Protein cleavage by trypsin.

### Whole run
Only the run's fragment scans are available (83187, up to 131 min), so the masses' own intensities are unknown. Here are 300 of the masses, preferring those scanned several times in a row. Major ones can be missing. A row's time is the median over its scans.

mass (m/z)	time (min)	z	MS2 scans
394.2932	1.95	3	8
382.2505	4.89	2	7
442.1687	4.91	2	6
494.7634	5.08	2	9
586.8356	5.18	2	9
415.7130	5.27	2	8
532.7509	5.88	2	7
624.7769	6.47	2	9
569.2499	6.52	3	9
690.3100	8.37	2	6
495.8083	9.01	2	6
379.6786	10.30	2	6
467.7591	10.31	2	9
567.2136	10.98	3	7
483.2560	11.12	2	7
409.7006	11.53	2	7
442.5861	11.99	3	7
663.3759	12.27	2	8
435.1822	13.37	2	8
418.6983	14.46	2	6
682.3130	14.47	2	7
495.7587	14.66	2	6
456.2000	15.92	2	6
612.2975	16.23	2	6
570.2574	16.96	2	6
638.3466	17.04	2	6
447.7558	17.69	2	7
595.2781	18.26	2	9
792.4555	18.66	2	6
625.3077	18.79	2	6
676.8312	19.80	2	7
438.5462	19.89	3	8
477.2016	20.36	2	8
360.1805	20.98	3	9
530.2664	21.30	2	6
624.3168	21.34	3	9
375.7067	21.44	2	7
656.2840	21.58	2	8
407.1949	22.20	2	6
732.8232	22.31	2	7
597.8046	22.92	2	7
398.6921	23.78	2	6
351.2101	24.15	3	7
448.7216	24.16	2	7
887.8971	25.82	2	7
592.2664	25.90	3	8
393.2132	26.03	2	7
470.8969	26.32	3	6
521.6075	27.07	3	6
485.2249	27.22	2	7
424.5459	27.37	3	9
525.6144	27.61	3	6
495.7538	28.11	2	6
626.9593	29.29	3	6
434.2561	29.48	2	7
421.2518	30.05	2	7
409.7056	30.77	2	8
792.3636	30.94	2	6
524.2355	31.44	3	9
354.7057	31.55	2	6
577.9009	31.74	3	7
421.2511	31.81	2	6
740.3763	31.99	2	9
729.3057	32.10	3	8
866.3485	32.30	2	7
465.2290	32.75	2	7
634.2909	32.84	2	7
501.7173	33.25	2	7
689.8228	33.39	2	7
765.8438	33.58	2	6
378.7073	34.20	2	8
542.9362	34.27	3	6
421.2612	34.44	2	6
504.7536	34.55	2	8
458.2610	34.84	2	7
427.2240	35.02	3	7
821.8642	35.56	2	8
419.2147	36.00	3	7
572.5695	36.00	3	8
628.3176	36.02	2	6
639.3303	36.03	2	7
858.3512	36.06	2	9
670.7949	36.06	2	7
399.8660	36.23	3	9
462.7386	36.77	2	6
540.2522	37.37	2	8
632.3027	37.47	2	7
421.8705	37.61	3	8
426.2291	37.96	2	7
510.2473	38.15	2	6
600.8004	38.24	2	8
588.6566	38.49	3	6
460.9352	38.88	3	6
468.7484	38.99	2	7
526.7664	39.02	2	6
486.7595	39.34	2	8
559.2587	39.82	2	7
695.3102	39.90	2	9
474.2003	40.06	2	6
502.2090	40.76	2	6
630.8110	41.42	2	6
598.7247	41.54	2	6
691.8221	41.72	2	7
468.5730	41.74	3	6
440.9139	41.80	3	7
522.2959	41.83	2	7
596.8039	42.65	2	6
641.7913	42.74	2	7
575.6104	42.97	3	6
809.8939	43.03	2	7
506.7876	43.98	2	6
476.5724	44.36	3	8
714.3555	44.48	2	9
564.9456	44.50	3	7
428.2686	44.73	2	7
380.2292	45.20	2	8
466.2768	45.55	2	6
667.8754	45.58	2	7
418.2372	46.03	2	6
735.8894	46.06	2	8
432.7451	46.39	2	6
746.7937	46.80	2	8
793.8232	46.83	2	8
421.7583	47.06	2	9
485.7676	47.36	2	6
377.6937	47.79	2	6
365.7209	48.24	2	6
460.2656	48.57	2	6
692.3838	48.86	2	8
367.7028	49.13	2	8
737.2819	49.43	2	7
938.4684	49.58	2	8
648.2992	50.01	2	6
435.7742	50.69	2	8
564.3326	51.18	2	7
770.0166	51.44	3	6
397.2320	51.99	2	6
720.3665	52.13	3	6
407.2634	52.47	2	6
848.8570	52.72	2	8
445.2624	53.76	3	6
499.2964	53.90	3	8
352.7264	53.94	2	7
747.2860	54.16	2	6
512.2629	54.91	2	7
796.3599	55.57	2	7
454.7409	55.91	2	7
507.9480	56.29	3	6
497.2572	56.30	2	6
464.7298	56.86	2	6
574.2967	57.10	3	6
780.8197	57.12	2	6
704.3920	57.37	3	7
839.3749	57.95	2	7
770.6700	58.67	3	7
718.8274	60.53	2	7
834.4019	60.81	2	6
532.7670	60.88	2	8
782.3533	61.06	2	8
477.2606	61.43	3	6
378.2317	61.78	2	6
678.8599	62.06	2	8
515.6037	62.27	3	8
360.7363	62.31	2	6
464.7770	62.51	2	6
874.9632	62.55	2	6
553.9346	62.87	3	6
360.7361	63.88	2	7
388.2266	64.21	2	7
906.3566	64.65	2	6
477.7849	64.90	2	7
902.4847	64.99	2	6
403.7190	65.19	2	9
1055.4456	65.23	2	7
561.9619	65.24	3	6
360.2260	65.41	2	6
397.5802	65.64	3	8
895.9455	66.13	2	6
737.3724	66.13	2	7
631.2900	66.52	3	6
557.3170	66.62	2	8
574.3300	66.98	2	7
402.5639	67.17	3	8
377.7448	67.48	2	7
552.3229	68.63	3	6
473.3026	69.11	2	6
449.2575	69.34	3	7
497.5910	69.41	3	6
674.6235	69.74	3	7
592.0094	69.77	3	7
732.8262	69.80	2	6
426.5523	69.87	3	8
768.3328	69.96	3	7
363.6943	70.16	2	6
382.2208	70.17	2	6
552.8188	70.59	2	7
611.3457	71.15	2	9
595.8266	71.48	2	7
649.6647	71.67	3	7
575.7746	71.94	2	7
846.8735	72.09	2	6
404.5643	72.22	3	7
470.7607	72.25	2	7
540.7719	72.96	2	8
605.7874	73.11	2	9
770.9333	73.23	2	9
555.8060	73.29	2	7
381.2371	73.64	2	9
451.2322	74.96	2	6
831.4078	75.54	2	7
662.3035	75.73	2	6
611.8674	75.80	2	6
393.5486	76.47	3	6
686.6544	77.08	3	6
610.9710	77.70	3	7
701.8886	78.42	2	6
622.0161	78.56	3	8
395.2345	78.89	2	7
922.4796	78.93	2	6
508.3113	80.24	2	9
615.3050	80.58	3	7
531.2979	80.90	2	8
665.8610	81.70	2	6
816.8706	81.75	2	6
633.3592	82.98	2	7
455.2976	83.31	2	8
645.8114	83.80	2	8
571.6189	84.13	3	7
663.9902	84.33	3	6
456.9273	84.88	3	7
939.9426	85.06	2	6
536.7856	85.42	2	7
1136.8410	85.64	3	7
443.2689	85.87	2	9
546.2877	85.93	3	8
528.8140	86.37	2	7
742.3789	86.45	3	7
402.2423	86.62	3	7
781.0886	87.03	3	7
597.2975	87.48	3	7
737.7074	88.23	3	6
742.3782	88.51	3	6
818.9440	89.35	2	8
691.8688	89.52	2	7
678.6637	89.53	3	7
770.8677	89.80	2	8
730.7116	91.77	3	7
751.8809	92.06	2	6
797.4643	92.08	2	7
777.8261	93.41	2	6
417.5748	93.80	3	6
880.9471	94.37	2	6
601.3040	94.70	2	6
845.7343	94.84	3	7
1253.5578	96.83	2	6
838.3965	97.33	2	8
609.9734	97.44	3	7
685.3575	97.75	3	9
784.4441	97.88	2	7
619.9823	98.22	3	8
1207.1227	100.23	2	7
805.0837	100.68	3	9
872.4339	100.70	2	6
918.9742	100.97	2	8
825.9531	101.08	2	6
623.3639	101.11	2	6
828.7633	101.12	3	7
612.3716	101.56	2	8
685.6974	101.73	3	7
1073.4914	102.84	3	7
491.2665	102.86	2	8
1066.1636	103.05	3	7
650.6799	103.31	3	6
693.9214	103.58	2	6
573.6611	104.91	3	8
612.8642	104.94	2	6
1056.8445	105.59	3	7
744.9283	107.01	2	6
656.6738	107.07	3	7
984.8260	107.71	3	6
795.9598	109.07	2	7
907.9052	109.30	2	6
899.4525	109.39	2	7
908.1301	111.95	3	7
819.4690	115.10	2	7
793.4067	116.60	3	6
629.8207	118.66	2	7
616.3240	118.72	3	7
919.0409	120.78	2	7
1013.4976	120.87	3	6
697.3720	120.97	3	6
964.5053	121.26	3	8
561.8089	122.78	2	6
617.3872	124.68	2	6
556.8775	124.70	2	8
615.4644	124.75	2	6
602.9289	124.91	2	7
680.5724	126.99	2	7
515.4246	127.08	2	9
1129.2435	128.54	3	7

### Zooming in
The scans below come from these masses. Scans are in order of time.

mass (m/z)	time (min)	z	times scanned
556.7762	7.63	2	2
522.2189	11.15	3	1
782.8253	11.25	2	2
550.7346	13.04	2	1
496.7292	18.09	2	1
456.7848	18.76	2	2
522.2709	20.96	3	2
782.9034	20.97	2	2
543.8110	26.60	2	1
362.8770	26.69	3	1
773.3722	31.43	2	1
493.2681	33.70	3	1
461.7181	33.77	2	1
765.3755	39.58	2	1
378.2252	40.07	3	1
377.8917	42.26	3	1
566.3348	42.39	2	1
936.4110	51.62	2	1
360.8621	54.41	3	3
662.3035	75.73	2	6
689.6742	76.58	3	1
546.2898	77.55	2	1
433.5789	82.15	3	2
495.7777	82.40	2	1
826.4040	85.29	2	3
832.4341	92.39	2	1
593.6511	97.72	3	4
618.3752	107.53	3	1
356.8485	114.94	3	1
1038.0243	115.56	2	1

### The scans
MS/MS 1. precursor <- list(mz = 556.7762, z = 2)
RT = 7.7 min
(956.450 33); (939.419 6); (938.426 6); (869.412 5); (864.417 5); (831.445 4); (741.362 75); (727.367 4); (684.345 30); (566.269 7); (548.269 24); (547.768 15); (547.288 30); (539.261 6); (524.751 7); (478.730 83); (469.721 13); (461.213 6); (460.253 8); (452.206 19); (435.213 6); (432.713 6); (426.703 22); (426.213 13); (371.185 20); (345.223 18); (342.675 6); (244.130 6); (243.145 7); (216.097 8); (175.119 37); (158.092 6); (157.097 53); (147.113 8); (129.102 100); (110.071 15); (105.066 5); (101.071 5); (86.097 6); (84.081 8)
Candidate sequences:
  GVSQGHSDAVR	near certain
Assignments:
imm Q: 101.071
imm H: 110.071
a2: 129.102
b2: 157.097
y1-NH3: 158.092
y1: 175.119
internal SQ: 216.097
b3: 244.130
y6++: 342.675
y3: 345.223
y7++: 371.185
y8-H2O++: 426.213
y8-NH3++: 426.703
y8++: 435.213
y4: 460.253
b10-NH3++: 461.213
b10++: 469.721
y9++: 478.730
y5: 547.288
p-H2O++: 547.768
p-NH3++: 548.269
b6: 566.269
y6: 684.345
y7: 741.362
y8: 869.412
b10: 938.426
y9-NH3: 939.419
y9: 956.450

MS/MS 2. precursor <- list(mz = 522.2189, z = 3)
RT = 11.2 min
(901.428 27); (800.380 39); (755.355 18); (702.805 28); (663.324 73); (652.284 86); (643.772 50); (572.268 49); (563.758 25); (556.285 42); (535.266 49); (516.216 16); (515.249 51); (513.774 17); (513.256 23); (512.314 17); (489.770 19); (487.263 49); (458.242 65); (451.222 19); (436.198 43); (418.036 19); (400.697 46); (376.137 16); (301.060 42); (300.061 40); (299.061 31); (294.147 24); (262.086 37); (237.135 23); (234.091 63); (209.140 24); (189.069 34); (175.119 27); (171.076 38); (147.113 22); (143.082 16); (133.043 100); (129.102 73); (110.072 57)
Candidate sequences:
  C[Carbamidomethyl]TC[Carbamidomethyl]NGATHQVTC[Carbamidomethyl]R	near certain
Assignments:
imm H: 110.072
a1: 133.043
y1: 175.119
a2: 234.091
b2: 262.086
y6++: 400.697
y3: 436.198
y7++: 451.222
y9++: 515.249
p-H2O+++: 516.216
y4: 535.266
y10-NH3++: 563.758
y10++: 572.268
y11-NH3++: 643.772
y11++: 652.284
y5: 663.324
y12++: 702.805
y6: 800.380
y7: 901.428

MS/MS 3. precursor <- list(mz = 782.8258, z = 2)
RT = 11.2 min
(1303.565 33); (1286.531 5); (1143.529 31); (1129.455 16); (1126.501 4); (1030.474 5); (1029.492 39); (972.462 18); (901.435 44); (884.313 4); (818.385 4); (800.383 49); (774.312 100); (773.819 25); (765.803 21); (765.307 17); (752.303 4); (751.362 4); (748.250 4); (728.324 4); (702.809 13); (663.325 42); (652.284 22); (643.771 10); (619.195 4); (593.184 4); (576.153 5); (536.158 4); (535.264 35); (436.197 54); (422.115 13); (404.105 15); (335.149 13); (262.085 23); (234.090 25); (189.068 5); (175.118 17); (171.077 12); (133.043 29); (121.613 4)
The same neutral mass as scan 2, at another charge and at about the same time. Recurring here: that scan's y1, y3, y4, y5, y6, y7, y11++ and y12++.
Candidate sequences:
  C[Carbamidomethyl]TC[Carbamidomethyl]NGATHQVTC[Carbamidomethyl]R	near certain
Assignments:
a1: 133.043
y1: 175.118
a2: 234.090
b2: 262.085
y2: 335.149
b3-H2O: 404.105
b3: 422.115
y3: 436.197
y4: 535.264
b4: 536.158
b5-NH3: 576.153
b5: 593.184
y11-NH3++: 643.771
y11++: 652.284
y5: 663.325
y12++: 702.809
p-H2O++: 773.819
p-NH3++: 774.312
y6: 800.383
b8-H2O: 884.313
y7: 901.435
y8: 972.462
y9: 1029.492
y10-NH3: 1126.501
b10: 1129.455
y10: 1143.529
y11-NH3: 1286.531
y11: 1303.565

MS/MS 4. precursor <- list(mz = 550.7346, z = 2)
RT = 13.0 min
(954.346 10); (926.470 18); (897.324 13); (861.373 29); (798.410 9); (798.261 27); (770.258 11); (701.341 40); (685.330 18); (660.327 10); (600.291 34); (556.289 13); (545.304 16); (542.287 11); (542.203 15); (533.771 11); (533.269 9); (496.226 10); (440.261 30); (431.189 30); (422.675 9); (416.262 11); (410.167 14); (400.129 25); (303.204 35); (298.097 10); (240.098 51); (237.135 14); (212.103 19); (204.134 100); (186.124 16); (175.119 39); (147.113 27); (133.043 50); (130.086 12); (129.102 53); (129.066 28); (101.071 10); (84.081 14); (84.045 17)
Candidate sequences:
  [Gln->pyro-Glu]-QQC[Carbamidomethyl]TC[Carbamidomethyl]HVGK	near certain
Assignments:
a1: 84.045
imm K-NH3: 84.081
imm Q: 101.071
y1-H2O: 129.102
y1-NH3: 130.086
imm C(cam): 133.043
y1: 147.113
y2-H2O: 186.124
y2: 204.134
a2: 212.103
internal HV: 237.135
b2: 240.098
internal C[Carbamidomethyl]H: 298.097
y3: 303.204
b3: 400.129
y7-NH3++: 422.675
y7++: 431.189
y4: 440.261
y5: 600.291
y6: 701.341
b6: 798.261
y7: 861.373
b8: 954.346

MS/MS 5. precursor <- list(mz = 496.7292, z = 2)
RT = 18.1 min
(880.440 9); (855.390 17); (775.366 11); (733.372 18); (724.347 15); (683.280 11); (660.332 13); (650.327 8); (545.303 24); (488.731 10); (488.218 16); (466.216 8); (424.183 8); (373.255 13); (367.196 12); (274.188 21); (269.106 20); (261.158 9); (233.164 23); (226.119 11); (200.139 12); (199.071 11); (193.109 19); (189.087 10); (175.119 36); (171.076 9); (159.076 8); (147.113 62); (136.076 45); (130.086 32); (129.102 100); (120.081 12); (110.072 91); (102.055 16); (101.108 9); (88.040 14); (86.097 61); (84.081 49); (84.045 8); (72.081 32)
Candidate sequences:
  HMEEVGYK	near certain
Assignments:
imm V: 72.081
imm E-H2O: 84.045
imm K-NH3: 84.081
imm K: 101.108
imm E: 102.055
imm H: 110.072
y1-H2O: 129.102
y1-NH3: 130.086
imm Y: 136.076
y1: 147.113
b2: 269.106
y3: 367.196
p-NH3++: 488.218
b6: 683.280
y6: 724.347
y7: 855.390

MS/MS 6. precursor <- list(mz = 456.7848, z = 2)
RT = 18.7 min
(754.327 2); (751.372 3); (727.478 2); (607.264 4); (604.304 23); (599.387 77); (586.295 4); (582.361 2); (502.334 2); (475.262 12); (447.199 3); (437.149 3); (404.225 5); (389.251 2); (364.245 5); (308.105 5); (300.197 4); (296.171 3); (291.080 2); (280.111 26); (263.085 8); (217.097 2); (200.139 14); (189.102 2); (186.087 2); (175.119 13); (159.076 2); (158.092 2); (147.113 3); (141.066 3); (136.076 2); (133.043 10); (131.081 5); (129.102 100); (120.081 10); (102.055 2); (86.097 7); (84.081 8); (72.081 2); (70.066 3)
Candidate sequences:
  GGAKPITIR	very likely
Assignments:
imm P: 70.066
imm K-NH3: 84.081
imm L/I: 86.097
a3: 158.092
y1: 175.119
b3: 186.087
b4-H2O: 296.171
y5++: 300.197
y6++: 364.245
y3: 389.251
y4: 502.334
y5-NH3: 582.361
y5: 599.387
y6: 727.478

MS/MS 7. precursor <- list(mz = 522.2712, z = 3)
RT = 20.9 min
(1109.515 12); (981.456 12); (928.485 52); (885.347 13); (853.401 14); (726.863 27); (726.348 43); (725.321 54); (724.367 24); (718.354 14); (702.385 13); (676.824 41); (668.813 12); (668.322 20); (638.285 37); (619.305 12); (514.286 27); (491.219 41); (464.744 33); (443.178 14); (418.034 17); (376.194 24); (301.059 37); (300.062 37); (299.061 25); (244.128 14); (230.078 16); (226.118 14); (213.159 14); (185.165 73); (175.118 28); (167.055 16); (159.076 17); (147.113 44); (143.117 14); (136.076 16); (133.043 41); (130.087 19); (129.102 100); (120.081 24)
Candidate sequences:
  IVDKQQESTNFQK	near certain
Assignments:
imm F: 120.081
y1-H2O: 129.102
y1-NH3: 130.087
y1: 147.113
a2: 185.165
b2: 213.159
b8++: 464.744
y10++: 619.305
y11-NH3++: 668.322
y11++: 676.824
y6: 724.367
y12++: 726.348
y7: 853.401
b8: 928.485
y8: 981.456
y9: 1109.515

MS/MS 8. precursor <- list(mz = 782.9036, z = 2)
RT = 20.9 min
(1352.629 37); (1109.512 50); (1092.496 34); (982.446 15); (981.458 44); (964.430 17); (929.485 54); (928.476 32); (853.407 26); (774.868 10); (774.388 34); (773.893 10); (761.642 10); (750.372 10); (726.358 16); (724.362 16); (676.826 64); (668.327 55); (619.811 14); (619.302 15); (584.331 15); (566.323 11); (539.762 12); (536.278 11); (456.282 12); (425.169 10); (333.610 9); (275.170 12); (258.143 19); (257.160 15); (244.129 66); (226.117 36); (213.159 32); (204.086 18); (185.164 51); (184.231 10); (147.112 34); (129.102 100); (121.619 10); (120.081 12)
Same neutral mass as scan 7, in a different charge state and at about the same time. Recurring here: that scan's y1, y6, y7, y8, y9, y10++, y11++ and y12++.
Candidate sequences:
  IVDKQQESTNFQK	near certain
Assignments:
imm F: 120.081
y1-H2O: 129.102
y1: 147.112
a2: 185.164
b2: 213.159
internal DK: 244.129
y2-H2O: 257.160
y2-NH3: 258.143
y2: 275.170
b4: 456.282
y4: 536.278
b5-H2O: 566.323
b5: 584.331
y10++: 619.302
y11++: 676.826
y6: 724.362
y12++: 726.358
p-H2O++: 773.893
p-NH3++: 774.388
y7: 853.407
b8: 928.476
y8-NH3: 964.430
y8: 981.458
y9-NH3: 1092.496
y9: 1109.512
y11: 1352.629

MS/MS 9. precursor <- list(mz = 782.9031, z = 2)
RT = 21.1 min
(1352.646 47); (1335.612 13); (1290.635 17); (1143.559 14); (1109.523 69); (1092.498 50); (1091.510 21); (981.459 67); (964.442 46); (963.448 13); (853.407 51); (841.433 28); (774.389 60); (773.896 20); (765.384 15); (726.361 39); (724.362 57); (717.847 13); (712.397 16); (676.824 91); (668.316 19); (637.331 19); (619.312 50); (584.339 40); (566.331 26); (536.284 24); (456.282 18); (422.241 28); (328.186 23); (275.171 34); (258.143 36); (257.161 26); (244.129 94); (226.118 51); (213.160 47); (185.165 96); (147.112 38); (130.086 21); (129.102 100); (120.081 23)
Same neutral mass as scan 7, at another charge and at about the same time. The peaks in common include scan 7's y1, y6, y7, y8, y9, y10++, y11++ and y12++.
Candidate sequences:
  IVDKQQESTNFQK	near certain
Assignments:
imm F: 120.081
y1-H2O: 129.102
y1-NH3: 130.086
y1: 147.112
a2: 185.165
b2: 213.160
internal DK: 244.129
y2-H2O: 257.161
y2-NH3: 258.143
y2: 275.171
b3: 328.186
y3: 422.241
b4: 456.282
y4: 536.284
b5-H2O: 566.331
b5: 584.339
y10++: 619.312
y5: 637.331
y11-NH3++: 668.316
y11++: 676.824
b6: 712.397
y12-NH3++: 717.847
y6: 724.362
y12++: 726.361
p-H2O++: 773.896
p-NH3++: 774.389
b7: 841.433
y7: 853.407
y8-H2O: 963.448
y8-NH3: 964.442
y8: 981.459
y9-H2O: 1091.510
y9-NH3: 1092.498
y9: 1109.523
b10: 1143.559
b11: 1290.635
y11-NH3: 1335.612
y11: 1352.646

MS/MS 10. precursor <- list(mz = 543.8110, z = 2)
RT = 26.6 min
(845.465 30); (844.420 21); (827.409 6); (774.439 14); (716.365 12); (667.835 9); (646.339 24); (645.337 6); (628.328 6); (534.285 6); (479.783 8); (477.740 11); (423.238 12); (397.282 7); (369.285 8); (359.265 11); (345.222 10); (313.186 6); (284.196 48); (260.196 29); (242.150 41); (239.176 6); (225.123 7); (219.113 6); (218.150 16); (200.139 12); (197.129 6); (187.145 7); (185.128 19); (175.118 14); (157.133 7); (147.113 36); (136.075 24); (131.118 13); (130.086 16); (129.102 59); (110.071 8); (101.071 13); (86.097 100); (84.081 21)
Candidate sequences:
  GAIAKADELAK	near certain
Assignments:
imm K-NH3: 84.081
imm L/I: 86.097
a2: 101.071
y1-H2O: 129.102
y1-NH3: 130.086
y1: 147.113
internal AI-CO: 157.133
internal AI: 185.128
y2-H2O: 200.139
y2: 218.150
b3: 242.150
b4: 313.186
y8++: 423.238
y9++: 479.783
y6-H2O: 628.328
y6: 646.339
y7: 774.439
y8: 845.465

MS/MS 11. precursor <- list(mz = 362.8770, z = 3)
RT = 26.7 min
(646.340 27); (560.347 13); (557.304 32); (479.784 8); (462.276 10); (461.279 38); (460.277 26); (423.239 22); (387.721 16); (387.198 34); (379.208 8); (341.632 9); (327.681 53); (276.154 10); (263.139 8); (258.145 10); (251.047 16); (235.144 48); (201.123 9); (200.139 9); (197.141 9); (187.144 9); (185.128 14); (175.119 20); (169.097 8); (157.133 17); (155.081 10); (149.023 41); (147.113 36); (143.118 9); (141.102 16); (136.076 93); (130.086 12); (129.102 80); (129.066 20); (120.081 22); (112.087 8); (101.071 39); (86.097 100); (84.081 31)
Same neutral mass as scan 10, in a different charge state and at about the same time. Recurring here: that scan's y1, y6, y8++ and y9++.
Candidate sequences:
  GAIAKADELAK	near certain
Assignments:
imm K-NH3: 84.081
imm L/I: 86.097
a2: 101.071
b2: 129.066
y1-H2O: 129.102
y1-NH3: 130.086
y1: 147.113
y2-H2O: 200.139
y2-NH3: 201.123
y7-NH3++: 379.208
y7++: 387.721
y8++: 423.239
y4: 460.277
y9++: 479.784
y6: 646.340

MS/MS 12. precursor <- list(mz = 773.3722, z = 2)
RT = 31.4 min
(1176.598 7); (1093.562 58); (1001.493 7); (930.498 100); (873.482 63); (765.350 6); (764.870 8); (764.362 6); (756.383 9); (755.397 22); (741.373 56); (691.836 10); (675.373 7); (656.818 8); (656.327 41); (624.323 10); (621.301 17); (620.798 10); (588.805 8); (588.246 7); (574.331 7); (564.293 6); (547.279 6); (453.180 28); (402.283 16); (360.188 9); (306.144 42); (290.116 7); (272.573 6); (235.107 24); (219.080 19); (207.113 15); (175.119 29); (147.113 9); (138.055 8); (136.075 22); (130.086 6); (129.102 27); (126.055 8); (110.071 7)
Candidate sequences:
  YAAM[Oxidation]YGPTTGDKVR	near certain
Assignments:
imm Y: 136.075
y1: 175.119
a2: 207.113
internal AM[Oxidation]: 219.080
b2: 235.107
internal AAM[Oxidation]: 290.116
b3: 306.144
y3: 402.283
b4: 453.180
y10++: 547.279
y5: 574.331
y11-CH4SO++: 588.805
y11++: 620.798
y12-CH4SO++: 624.323
y12++: 656.327
y6: 675.373
y13++: 691.836
p-CH4SO++: 741.373
p-H2O++: 764.362
p-NH3++: 764.870
y8: 873.482
y9: 930.498
y10: 1093.562
y11-CH4SO: 1176.598

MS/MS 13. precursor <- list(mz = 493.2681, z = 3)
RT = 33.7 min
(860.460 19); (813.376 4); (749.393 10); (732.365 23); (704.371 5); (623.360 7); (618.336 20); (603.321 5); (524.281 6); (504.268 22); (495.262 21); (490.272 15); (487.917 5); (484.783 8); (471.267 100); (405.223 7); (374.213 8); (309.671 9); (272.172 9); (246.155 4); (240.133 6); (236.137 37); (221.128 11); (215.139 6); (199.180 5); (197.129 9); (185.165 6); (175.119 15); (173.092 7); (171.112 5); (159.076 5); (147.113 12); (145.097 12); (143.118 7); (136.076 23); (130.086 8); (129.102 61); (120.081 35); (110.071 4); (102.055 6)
Candidate sequences:
  SFR[Methyl]PTEKFPQAR	very likely
Assignments:
imm E: 102.055
imm F: 120.081
y1: 175.119
y4++: 236.137
y2: 246.155
y5++: 309.671
y3: 374.213
b3: 405.223
y4: 471.267
b8-H2O++: 495.262
b8++: 504.268
b5: 603.321
y5: 618.336
a6: 704.371
b6: 732.365
b7: 860.460

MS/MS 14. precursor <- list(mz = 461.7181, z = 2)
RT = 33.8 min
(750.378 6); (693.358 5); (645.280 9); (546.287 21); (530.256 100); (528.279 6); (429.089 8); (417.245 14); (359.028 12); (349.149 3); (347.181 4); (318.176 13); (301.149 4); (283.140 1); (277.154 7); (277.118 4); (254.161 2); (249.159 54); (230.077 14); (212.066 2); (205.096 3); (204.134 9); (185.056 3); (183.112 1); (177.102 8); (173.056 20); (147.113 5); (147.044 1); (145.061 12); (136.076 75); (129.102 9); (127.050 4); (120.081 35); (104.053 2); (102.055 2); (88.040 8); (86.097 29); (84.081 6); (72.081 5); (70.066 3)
Candidate sequences:
  DGGFEVNGK	near certain
Assignments:
imm V: 72.081
imm K-NH3: 84.081
a1: 88.040
imm E: 102.055
imm F: 120.081
y1-H2O: 129.102
a2: 145.061
y1: 147.113
b2: 173.056
y2: 204.134
b3-H2O: 212.066
b3: 230.077
y3-NH3: 301.149
y3: 318.176
y6++: 347.181
y4: 417.245
y5-H2O: 528.279
y5: 546.287
y6: 693.358
y7: 750.378

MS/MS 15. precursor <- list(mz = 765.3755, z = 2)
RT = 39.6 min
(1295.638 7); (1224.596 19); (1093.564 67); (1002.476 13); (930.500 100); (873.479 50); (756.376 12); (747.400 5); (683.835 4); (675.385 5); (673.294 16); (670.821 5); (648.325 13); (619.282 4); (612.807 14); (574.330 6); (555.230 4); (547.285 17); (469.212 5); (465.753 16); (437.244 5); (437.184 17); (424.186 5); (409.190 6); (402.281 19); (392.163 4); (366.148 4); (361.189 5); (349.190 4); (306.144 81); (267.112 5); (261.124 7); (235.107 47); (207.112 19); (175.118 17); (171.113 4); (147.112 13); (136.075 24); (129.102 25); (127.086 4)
Compared with scan 12, this peptide measures about 15.99 Da lighter. Shared peaks include scan 12's y1, y3, y5, y6, y8, y9, y10 and y10++. Moved by the same mass, divided by the ion's charge: scan 12's b4 to 437.184, y11++ to 612.807, y12++ to 648.325, y13++ to 683.835.
Candidate sequences:
  YAAMYGPTTGDKVR	near certain
Assignments:
imm Y: 136.075
y1: 175.118
a2: 207.112
b2: 235.107
b3: 306.144
internal AMY: 366.148
y3: 402.281
a4: 409.190
b4: 437.184
y8++: 437.244
y9++: 465.753
y10++: 547.285
y5: 574.330
y11++: 612.807
y12++: 648.325
y6: 675.385
y13++: 683.835
p-H2O++: 756.376
y8: 873.479
y9: 930.500
y10: 1093.564
y11: 1224.596
y12: 1295.638

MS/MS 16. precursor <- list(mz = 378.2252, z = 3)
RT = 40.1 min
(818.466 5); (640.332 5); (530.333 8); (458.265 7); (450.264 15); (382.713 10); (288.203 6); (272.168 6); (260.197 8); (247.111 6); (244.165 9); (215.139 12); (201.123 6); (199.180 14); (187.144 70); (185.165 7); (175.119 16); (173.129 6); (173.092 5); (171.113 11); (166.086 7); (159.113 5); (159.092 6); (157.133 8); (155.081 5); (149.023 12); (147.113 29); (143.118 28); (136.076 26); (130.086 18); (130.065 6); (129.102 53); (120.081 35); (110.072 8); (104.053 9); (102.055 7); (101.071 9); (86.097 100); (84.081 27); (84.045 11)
Candidate sequences:
  TIVTADGTIIK with an M+1 precursor	toss-up
  TIEATDKILK with an M+1 precursor	long shot
  TLEATDKILK with an M+1 precursor	long shot
Assignments for the first candidate:
imm K-NH3: 84.081
imm L/I: 86.097
y1-H2O: 129.102
y1-NH3: 130.086
y1: 147.113
internal TA-H2O: 155.081
internal TA: 173.092
internal VT-CO: 173.129
y3++: 187.144
internal VT: 201.123
b2: 215.139
y2: 260.197
y9-H2O++: 450.264
b7-H2O: 640.332
y8: 818.466

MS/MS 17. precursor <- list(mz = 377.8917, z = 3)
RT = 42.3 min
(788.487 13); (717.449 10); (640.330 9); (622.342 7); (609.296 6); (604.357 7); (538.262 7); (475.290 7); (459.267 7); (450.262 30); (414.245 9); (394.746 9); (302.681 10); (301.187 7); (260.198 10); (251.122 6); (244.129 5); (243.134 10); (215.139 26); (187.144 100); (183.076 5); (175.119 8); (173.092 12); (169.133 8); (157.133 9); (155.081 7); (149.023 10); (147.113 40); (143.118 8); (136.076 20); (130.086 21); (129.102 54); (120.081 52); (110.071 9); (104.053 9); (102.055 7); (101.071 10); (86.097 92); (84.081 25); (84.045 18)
Candidate sequences:
  TIEATDKILK	toss-up
  TLEATDKILK	toss-up
The I/L forms fit the peaks equally well.
Assignments for the first candidate:
imm E-H2O: 84.045
imm K-NH3: 84.081
imm L/I: 86.097
imm E: 102.055
y1-H2O: 129.102
y1-NH3: 130.086
y1: 147.113
internal AT-H2O: 155.081
internal AT: 173.092
y3++: 187.144
b2: 215.139
internal IE: 243.134
internal DK: 244.129
y2: 260.198
y7++: 394.746
y8-H2O++: 450.262
y8++: 459.267
y6: 717.449
y7: 788.487

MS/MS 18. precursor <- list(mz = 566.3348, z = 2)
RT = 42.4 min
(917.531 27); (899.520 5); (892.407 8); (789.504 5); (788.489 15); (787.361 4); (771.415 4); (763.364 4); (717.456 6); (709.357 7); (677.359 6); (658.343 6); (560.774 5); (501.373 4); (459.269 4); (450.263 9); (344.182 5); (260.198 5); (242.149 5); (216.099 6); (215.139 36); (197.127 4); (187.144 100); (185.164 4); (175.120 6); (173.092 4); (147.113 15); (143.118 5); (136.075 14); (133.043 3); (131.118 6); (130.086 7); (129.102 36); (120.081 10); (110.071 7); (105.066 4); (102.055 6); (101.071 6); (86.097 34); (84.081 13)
Candidate sequences:
  TIEATDKILK	toss-up
  TLEATDKILK	toss-up
The I/L forms fit the peaks equally well.
Assignments for the first candidate:
imm K-NH3: 84.081
imm L/I: 86.097
imm E: 102.055
y1-H2O: 129.102
y1-NH3: 130.086
y1: 147.113
internal AT: 173.092
a2: 187.144
b2-H2O: 197.127
b2: 215.139
y2: 260.198
b3: 344.182
y8-H2O++: 450.263
y8++: 459.269
y4: 501.373
y6: 717.456
y7: 788.489
y8-H2O: 899.520
y8: 917.531

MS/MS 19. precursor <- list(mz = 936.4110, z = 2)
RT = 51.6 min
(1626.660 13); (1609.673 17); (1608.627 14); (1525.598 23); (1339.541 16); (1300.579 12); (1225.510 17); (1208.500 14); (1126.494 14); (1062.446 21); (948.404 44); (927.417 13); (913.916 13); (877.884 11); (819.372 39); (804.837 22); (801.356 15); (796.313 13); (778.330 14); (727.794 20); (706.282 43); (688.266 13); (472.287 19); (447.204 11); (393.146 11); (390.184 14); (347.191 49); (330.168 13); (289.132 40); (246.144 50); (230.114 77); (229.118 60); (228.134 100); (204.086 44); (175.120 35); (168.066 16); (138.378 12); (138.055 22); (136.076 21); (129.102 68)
Candidate sequences:
  C[Carbamidomethyl]KTGSGDIENYNDATQV	near certain
Assignments:
imm Y: 136.076
y2-H2O: 228.134
y2-NH3: 229.118
internal TQ: 230.114
y2: 246.144
b2: 289.132
y3-NH3: 330.168
y3: 347.191
b3: 390.184
b4: 447.204
b7-H2O: 688.266
b7: 706.282
b13++: 727.794
b8-H2O: 801.356
b15-H2O++: 804.837
b8: 819.372
p-H2O++: 927.417
b9: 948.404
b10: 1062.446
b11-NH3: 1208.500
b11: 1225.510
b12: 1339.541
b14: 1525.598
b15-H2O: 1608.627
b15: 1626.660

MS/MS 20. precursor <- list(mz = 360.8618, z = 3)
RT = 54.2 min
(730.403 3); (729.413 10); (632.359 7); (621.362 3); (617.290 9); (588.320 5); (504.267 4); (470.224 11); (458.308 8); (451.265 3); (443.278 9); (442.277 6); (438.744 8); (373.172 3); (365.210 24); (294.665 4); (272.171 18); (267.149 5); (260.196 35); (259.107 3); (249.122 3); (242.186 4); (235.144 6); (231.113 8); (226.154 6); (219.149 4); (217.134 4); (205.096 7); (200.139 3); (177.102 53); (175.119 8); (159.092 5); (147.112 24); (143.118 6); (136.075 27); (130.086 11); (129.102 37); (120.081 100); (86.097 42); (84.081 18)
Candidate sequences:
  GFFPKEDLK	near certain
Assignments:
imm K-NH3: 84.081
imm L/I: 86.097
imm F: 120.081
y1-H2O: 129.102
y1-NH3: 130.086
y1: 147.112
a2: 177.102
b2: 205.096
internal PK: 226.154
y2-H2O: 242.186
y2: 260.196
y6++: 365.210
internal KED: 373.172
y7++: 438.744
internal PKED: 470.224
y4: 504.267
y5: 632.359
y6: 729.413

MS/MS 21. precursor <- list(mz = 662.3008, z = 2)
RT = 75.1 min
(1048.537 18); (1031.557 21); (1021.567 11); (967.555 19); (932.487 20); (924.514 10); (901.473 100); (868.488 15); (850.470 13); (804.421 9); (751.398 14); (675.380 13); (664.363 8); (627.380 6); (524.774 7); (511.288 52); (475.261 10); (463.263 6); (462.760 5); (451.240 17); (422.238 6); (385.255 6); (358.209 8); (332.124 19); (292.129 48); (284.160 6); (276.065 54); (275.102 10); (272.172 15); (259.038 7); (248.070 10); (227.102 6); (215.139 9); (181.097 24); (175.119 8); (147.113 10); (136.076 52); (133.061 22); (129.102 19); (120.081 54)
Candidate sequences:
  DC[Carbamidomethyl]FPESLSVNR	near certain
Assignments:
imm F: 120.081
y1: 175.119
a2: 248.070
b2: 276.065
y8++: 451.240
y4: 475.261
y9++: 524.774
y6: 675.380
y7: 804.421
y8: 901.473
y9: 1048.537

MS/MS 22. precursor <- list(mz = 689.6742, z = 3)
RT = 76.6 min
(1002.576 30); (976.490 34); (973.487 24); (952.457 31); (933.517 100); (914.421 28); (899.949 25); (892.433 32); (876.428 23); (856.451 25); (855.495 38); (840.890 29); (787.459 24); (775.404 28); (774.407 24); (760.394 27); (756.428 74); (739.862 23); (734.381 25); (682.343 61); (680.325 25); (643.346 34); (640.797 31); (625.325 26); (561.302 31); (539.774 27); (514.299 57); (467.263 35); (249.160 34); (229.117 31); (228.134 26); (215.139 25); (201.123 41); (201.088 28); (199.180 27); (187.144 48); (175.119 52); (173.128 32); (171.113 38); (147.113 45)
Candidate sequences:
  GGGPSYDAITSQPFGTIKDR	likely
Assignments:
y1: 175.119
y8++: 467.263
y4-NH3: 514.299
y11++: 625.325
y15++: 856.451
y16++: 899.949
y8: 933.517

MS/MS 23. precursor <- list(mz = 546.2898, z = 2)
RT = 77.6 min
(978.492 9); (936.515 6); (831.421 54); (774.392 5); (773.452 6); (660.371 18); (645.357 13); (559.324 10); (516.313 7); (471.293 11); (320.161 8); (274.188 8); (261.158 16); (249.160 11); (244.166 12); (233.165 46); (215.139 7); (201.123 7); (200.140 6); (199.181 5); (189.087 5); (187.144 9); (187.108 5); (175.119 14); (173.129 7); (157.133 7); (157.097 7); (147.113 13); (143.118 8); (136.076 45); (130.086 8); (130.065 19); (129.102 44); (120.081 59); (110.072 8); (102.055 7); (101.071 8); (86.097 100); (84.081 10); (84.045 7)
Candidate sequences:
  LFGEEIEVR	near certain
Assignments:
imm E-H2O: 84.045
imm L/I: 86.097
imm E: 102.055
imm F: 120.081
y1: 175.119
a2: 233.165
b2: 261.158
y2: 274.188
y4: 516.313
y5: 645.357
y6: 774.392
y7: 831.421
y8: 978.492

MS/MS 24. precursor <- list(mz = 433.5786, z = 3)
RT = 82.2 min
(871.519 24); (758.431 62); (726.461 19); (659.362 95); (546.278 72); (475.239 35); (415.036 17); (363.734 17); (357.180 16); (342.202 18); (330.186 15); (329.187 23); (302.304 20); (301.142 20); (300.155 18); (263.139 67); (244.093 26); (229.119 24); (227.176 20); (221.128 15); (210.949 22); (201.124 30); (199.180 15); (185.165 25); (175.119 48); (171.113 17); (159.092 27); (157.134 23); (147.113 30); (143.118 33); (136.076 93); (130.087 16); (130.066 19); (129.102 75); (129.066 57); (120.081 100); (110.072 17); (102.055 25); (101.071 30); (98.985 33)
Candidate sequences:
  AGADLLVLAYHR	near certain
Assignments:
a2: 101.071
imm H: 110.072
b2: 129.066
imm Y: 136.076
y1: 175.119
internal LL-CO: 199.180
internal DL-CO: 201.124
internal LL: 227.176
internal DL: 229.119
internal GAD: 244.093
internal ADL: 300.155
y5++: 330.186
internal DLL: 342.202
internal GADL: 357.180
y3: 475.239
y4: 546.278
y5: 659.362
y6: 758.431
y7: 871.519

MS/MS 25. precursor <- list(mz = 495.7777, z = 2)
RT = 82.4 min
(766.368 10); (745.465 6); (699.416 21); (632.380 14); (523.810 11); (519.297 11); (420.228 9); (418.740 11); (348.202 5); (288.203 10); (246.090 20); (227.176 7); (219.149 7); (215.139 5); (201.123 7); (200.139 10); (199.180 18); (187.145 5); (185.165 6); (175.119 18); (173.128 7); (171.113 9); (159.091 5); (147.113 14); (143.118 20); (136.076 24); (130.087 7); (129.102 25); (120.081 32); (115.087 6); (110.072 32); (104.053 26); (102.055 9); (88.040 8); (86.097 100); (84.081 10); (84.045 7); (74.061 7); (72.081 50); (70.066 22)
Candidate sequences:
  MNILVC[Carbamidomethyl]IK	very likely
Assignments:
imm V: 72.081
imm K-NH3: 84.081
imm L/I: 86.097
imm M: 104.053
y1-H2O: 129.102
y1-NH3: 130.087
y1: 147.113
internal IL-CO: 199.180
internal IL: 227.176
b2: 246.090
y3: 420.228
y4: 519.297
y5: 632.380
y6: 745.465

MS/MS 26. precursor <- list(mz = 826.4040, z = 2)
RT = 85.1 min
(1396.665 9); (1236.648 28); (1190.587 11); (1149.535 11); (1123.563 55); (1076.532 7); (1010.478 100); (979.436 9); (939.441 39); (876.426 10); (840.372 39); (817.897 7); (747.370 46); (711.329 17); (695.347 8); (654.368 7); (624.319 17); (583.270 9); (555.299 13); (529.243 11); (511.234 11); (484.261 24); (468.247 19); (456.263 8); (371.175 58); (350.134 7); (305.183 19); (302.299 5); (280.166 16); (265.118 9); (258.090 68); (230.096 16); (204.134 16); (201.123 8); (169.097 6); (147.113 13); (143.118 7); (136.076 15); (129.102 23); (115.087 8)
Candidate sequences:
  GTPC[Carbamidomethyl]LIAVEQDYTGK	near certain
Assignments:
y1-H2O: 129.102
imm Y: 136.076
y1: 147.113
y2: 204.134
internal PC[Carbamidomethyl]-CO: 230.096
internal PC[Carbamidomethyl]: 258.090
internal YT: 265.118
y3: 305.183
internal PC[Carbamidomethyl]L: 371.175
y4: 468.247
internal PC[Carbamidomethyl]LI: 484.261
b5-H2O: 511.234
b5: 529.243
internal PC[Carbamidomethyl]LIA: 555.299
y5: 583.270
b6-H2O: 624.319
internal PC[Carbamidomethyl]LIAV: 654.368
b7-H2O: 695.347
y6: 711.329
y13++: 747.370
p-NH3++: 817.897
y7: 840.372
y8: 939.441
y9: 1010.478
y10: 1123.563
y11: 1236.648
y12: 1396.665

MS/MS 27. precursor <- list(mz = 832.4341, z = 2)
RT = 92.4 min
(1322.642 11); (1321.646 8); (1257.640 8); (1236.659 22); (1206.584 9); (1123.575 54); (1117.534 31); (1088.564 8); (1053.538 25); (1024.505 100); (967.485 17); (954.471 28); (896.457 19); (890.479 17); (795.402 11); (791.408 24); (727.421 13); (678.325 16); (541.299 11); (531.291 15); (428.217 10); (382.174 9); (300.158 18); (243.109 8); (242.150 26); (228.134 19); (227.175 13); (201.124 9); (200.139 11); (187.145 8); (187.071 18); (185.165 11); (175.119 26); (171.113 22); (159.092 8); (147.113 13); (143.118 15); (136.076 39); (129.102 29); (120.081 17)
Candidate sequences:
  GELQLVGATTLNEYR	near certain
Assignments:
imm Y: 136.076
y1: 175.119
b2: 187.071
internal LN-CO: 200.139
internal LN: 228.134
internal LQ: 242.150
b3: 300.158
b4: 428.217
b5: 541.299
y6: 795.402
y7: 896.457
y8: 967.485
y9: 1024.505
y10: 1123.575
y11: 1236.659

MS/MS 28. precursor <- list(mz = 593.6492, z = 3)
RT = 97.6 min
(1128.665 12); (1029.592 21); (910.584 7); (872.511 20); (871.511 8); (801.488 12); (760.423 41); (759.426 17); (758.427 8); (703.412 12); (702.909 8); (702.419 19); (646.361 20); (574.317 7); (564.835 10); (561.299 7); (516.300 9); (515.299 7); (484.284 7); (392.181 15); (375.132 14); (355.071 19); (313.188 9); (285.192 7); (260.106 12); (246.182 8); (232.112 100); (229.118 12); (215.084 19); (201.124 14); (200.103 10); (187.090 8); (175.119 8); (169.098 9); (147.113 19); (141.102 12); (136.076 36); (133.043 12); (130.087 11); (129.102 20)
Candidate sequences:
  C[Carbamidomethyl]VDLYVDLVKN[Deamidated]NVVK	toss-up
  C[Carbamidomethyl]VDLYVDLVKNN[Deamidated]VVK	toss-up
The fragments leave the site open.
Assignments for the first candidate:
y1-H2O: 129.102
y1-NH3: 130.087
a1: 133.043
imm Y: 136.076
y1: 147.113
internal DL-CO: 201.124
internal DL: 229.118
a2: 232.112
y2: 246.182
b2: 260.106
internal NVV: 313.188
b3: 375.132
internal DLY: 392.181
y9++: 515.299
y10++: 564.835
y5: 574.317
y11++: 646.361
y6: 702.419
y12++: 702.909
y12++ isotope: 703.412
y13++: 760.423
y7: 801.488
y9: 1029.592
y10: 1128.665

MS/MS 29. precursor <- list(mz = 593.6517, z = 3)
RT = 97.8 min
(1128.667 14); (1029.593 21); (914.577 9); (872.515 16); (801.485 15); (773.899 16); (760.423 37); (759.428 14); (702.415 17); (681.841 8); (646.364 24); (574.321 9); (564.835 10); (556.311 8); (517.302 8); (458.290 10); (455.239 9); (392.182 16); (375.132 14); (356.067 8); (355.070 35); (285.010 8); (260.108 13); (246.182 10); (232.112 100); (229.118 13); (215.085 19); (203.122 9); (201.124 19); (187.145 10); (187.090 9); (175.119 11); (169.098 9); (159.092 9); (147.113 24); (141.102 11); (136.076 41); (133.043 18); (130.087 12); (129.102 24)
Candidate sequences:
  C[Carbamidomethyl]VDLYVDLVKN[Deamidated]NVVK	toss-up
  C[Carbamidomethyl]VDLYVDLVKNN[Deamidated]VVK	toss-up
The fragments leave the site open.
Assignments for the first candidate:
y1-H2O: 129.102
y1-NH3: 130.087
a1: 133.043
imm Y: 136.076
y1: 147.113
internal DL-CO: 201.124
internal DL: 229.118
a2: 232.112
y2: 246.182
b2: 260.108
b3: 375.132
internal DLY: 392.182
y10++: 564.835
y5: 574.321
y11++: 646.364
y6: 702.415
y13++: 760.423
y7: 801.485
y8: 914.577
y9: 1029.593
y10: 1128.667

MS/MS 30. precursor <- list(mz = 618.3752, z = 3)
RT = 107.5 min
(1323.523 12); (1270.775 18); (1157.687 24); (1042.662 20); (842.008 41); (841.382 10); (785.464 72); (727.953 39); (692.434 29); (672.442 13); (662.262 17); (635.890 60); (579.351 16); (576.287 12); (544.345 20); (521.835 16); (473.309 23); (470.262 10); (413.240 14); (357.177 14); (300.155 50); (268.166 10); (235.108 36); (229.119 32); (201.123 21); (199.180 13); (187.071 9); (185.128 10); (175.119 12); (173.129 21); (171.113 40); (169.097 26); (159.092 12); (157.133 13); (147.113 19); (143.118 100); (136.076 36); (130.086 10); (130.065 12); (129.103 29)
Candidate sequences:
  GIIDAILDGSILKAPTKK	near certain
Assignments:
y1-H2O: 129.103
y1-NH3: 130.086
a2: 143.118
y1: 147.113
internal AI-CO: 157.133
internal AP: 169.097
b2: 171.113
internal SI-CO: 173.129
internal AI: 185.128
internal DA: 187.071
internal SI: 201.123
internal ID: 229.119
internal IDA: 300.155
internal IIDA: 413.240
b5: 470.262
y4: 473.309
y10++: 521.835
y5: 544.345
y11++: 579.351
y12++: 635.890
y6: 672.442
y13++: 692.434
y14++: 727.953
y15++: 785.464
y16++: 842.008
y10: 1042.662
y11: 1157.687
y12: 1270.775

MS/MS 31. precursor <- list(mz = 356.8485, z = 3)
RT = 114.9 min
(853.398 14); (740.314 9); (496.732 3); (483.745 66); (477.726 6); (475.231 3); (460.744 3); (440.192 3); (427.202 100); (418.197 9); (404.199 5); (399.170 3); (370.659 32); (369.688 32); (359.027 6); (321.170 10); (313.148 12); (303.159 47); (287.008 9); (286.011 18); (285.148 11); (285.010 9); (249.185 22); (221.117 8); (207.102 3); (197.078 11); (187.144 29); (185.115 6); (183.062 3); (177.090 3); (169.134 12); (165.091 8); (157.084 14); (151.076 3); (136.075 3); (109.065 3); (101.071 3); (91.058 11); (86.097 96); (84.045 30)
Candidate sequences:
  TLLDSDFEK with an M+1 precursor	likely
Assignments:
imm E-H2O: 84.045
imm L/I: 86.097
a2: 187.144
y5++: 313.148
y6++: 370.659
y7-H2O++: 418.197
y7++: 427.202
y8-NH3++: 475.231
y8++: 483.745
y6: 740.314
y7: 853.398

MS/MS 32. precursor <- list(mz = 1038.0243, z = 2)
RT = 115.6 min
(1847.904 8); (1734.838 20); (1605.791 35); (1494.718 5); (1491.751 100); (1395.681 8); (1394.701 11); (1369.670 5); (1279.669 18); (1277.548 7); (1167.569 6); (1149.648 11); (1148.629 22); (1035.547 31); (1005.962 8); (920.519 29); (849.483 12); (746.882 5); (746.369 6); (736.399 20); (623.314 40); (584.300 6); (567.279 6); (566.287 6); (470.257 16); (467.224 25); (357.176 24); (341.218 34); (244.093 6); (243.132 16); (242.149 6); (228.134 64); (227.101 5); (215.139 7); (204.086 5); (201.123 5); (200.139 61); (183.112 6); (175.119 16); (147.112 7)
Candidate sequences:
  NILENPDMLDALIGVYER	near certain
Assignments:
y1: 175.119
a2: 200.139
internal LE-CO: 215.139
b2: 228.134
internal LE: 243.132
internal EN: 244.093
b3: 341.218
internal LEN: 357.176
y3: 467.224
b4: 470.257
y4: 566.287
b5-NH3: 567.279
b5: 584.300
y5: 623.314
y6: 736.399
y7: 849.483
y8: 920.519
y9: 1035.547
y10: 1148.629
y11: 1279.669
y12: 1394.701
y13: 1491.751
y14: 1605.791
y15: 1734.838
y16: 1847.904

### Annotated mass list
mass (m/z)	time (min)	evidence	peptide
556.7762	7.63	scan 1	GVSQGHSDAVR
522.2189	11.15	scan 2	C[Carbamidomethyl]TC[Carbamidomethyl]NGATHQVTC[Carbamidomethyl]R
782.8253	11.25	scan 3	C[Carbamidomethyl]TC[Carbamidomethyl]NGATHQVTC[Carbamidomethyl]R
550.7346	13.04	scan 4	[Gln->pyro-Glu]-QQC[Carbamidomethyl]TC[Carbamidomethyl]HVGK
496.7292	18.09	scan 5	HMEEVGYK
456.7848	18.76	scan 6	GGAKPITIR
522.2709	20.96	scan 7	IVDKQQESTNFQK
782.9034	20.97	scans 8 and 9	IVDKQQESTNFQK
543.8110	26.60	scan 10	GAIAKADELAK
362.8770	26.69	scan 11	GAIAKADELAK
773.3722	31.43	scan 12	YAAM[Oxidation]YGPTTGDKVR
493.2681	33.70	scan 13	SFR[Methyl]PTEKFPQAR
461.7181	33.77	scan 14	DGGFEVNGK
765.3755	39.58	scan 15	YAAMYGPTTGDKVR
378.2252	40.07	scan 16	TIVTADGTIIK with an M+1 precursor (only a guess)
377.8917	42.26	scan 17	TIEATDKILK (I or L uncertain)
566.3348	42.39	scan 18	TIEATDKILK (I or L uncertain)
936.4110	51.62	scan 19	C[Carbamidomethyl]KTGSGDIENYNDATQV
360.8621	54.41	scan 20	GFFPKEDLK
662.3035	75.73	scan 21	DC[Carbamidomethyl]FPESLSVNR
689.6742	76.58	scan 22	GGGPSYDAITSQPFGTIKDR (uncertain)
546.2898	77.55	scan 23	LFGEEIEVR
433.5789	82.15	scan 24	AGADLLVLAYHR
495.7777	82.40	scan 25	MNILVC[Carbamidomethyl]IK
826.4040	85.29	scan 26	GTPC[Carbamidomethyl]LIAVEQDYTGK
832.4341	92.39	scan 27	GELQLVGATTLNEYR
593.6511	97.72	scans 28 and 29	C[Carbamidomethyl]VDLYVDLVKN[Deamidated]NVVK (site uncertain)
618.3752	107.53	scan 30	GIIDAILDGSILKAPTKK
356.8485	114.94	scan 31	TLLDSDFEK with an M+1 precursor (uncertain)
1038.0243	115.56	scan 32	NILENPDMLDALIGVYER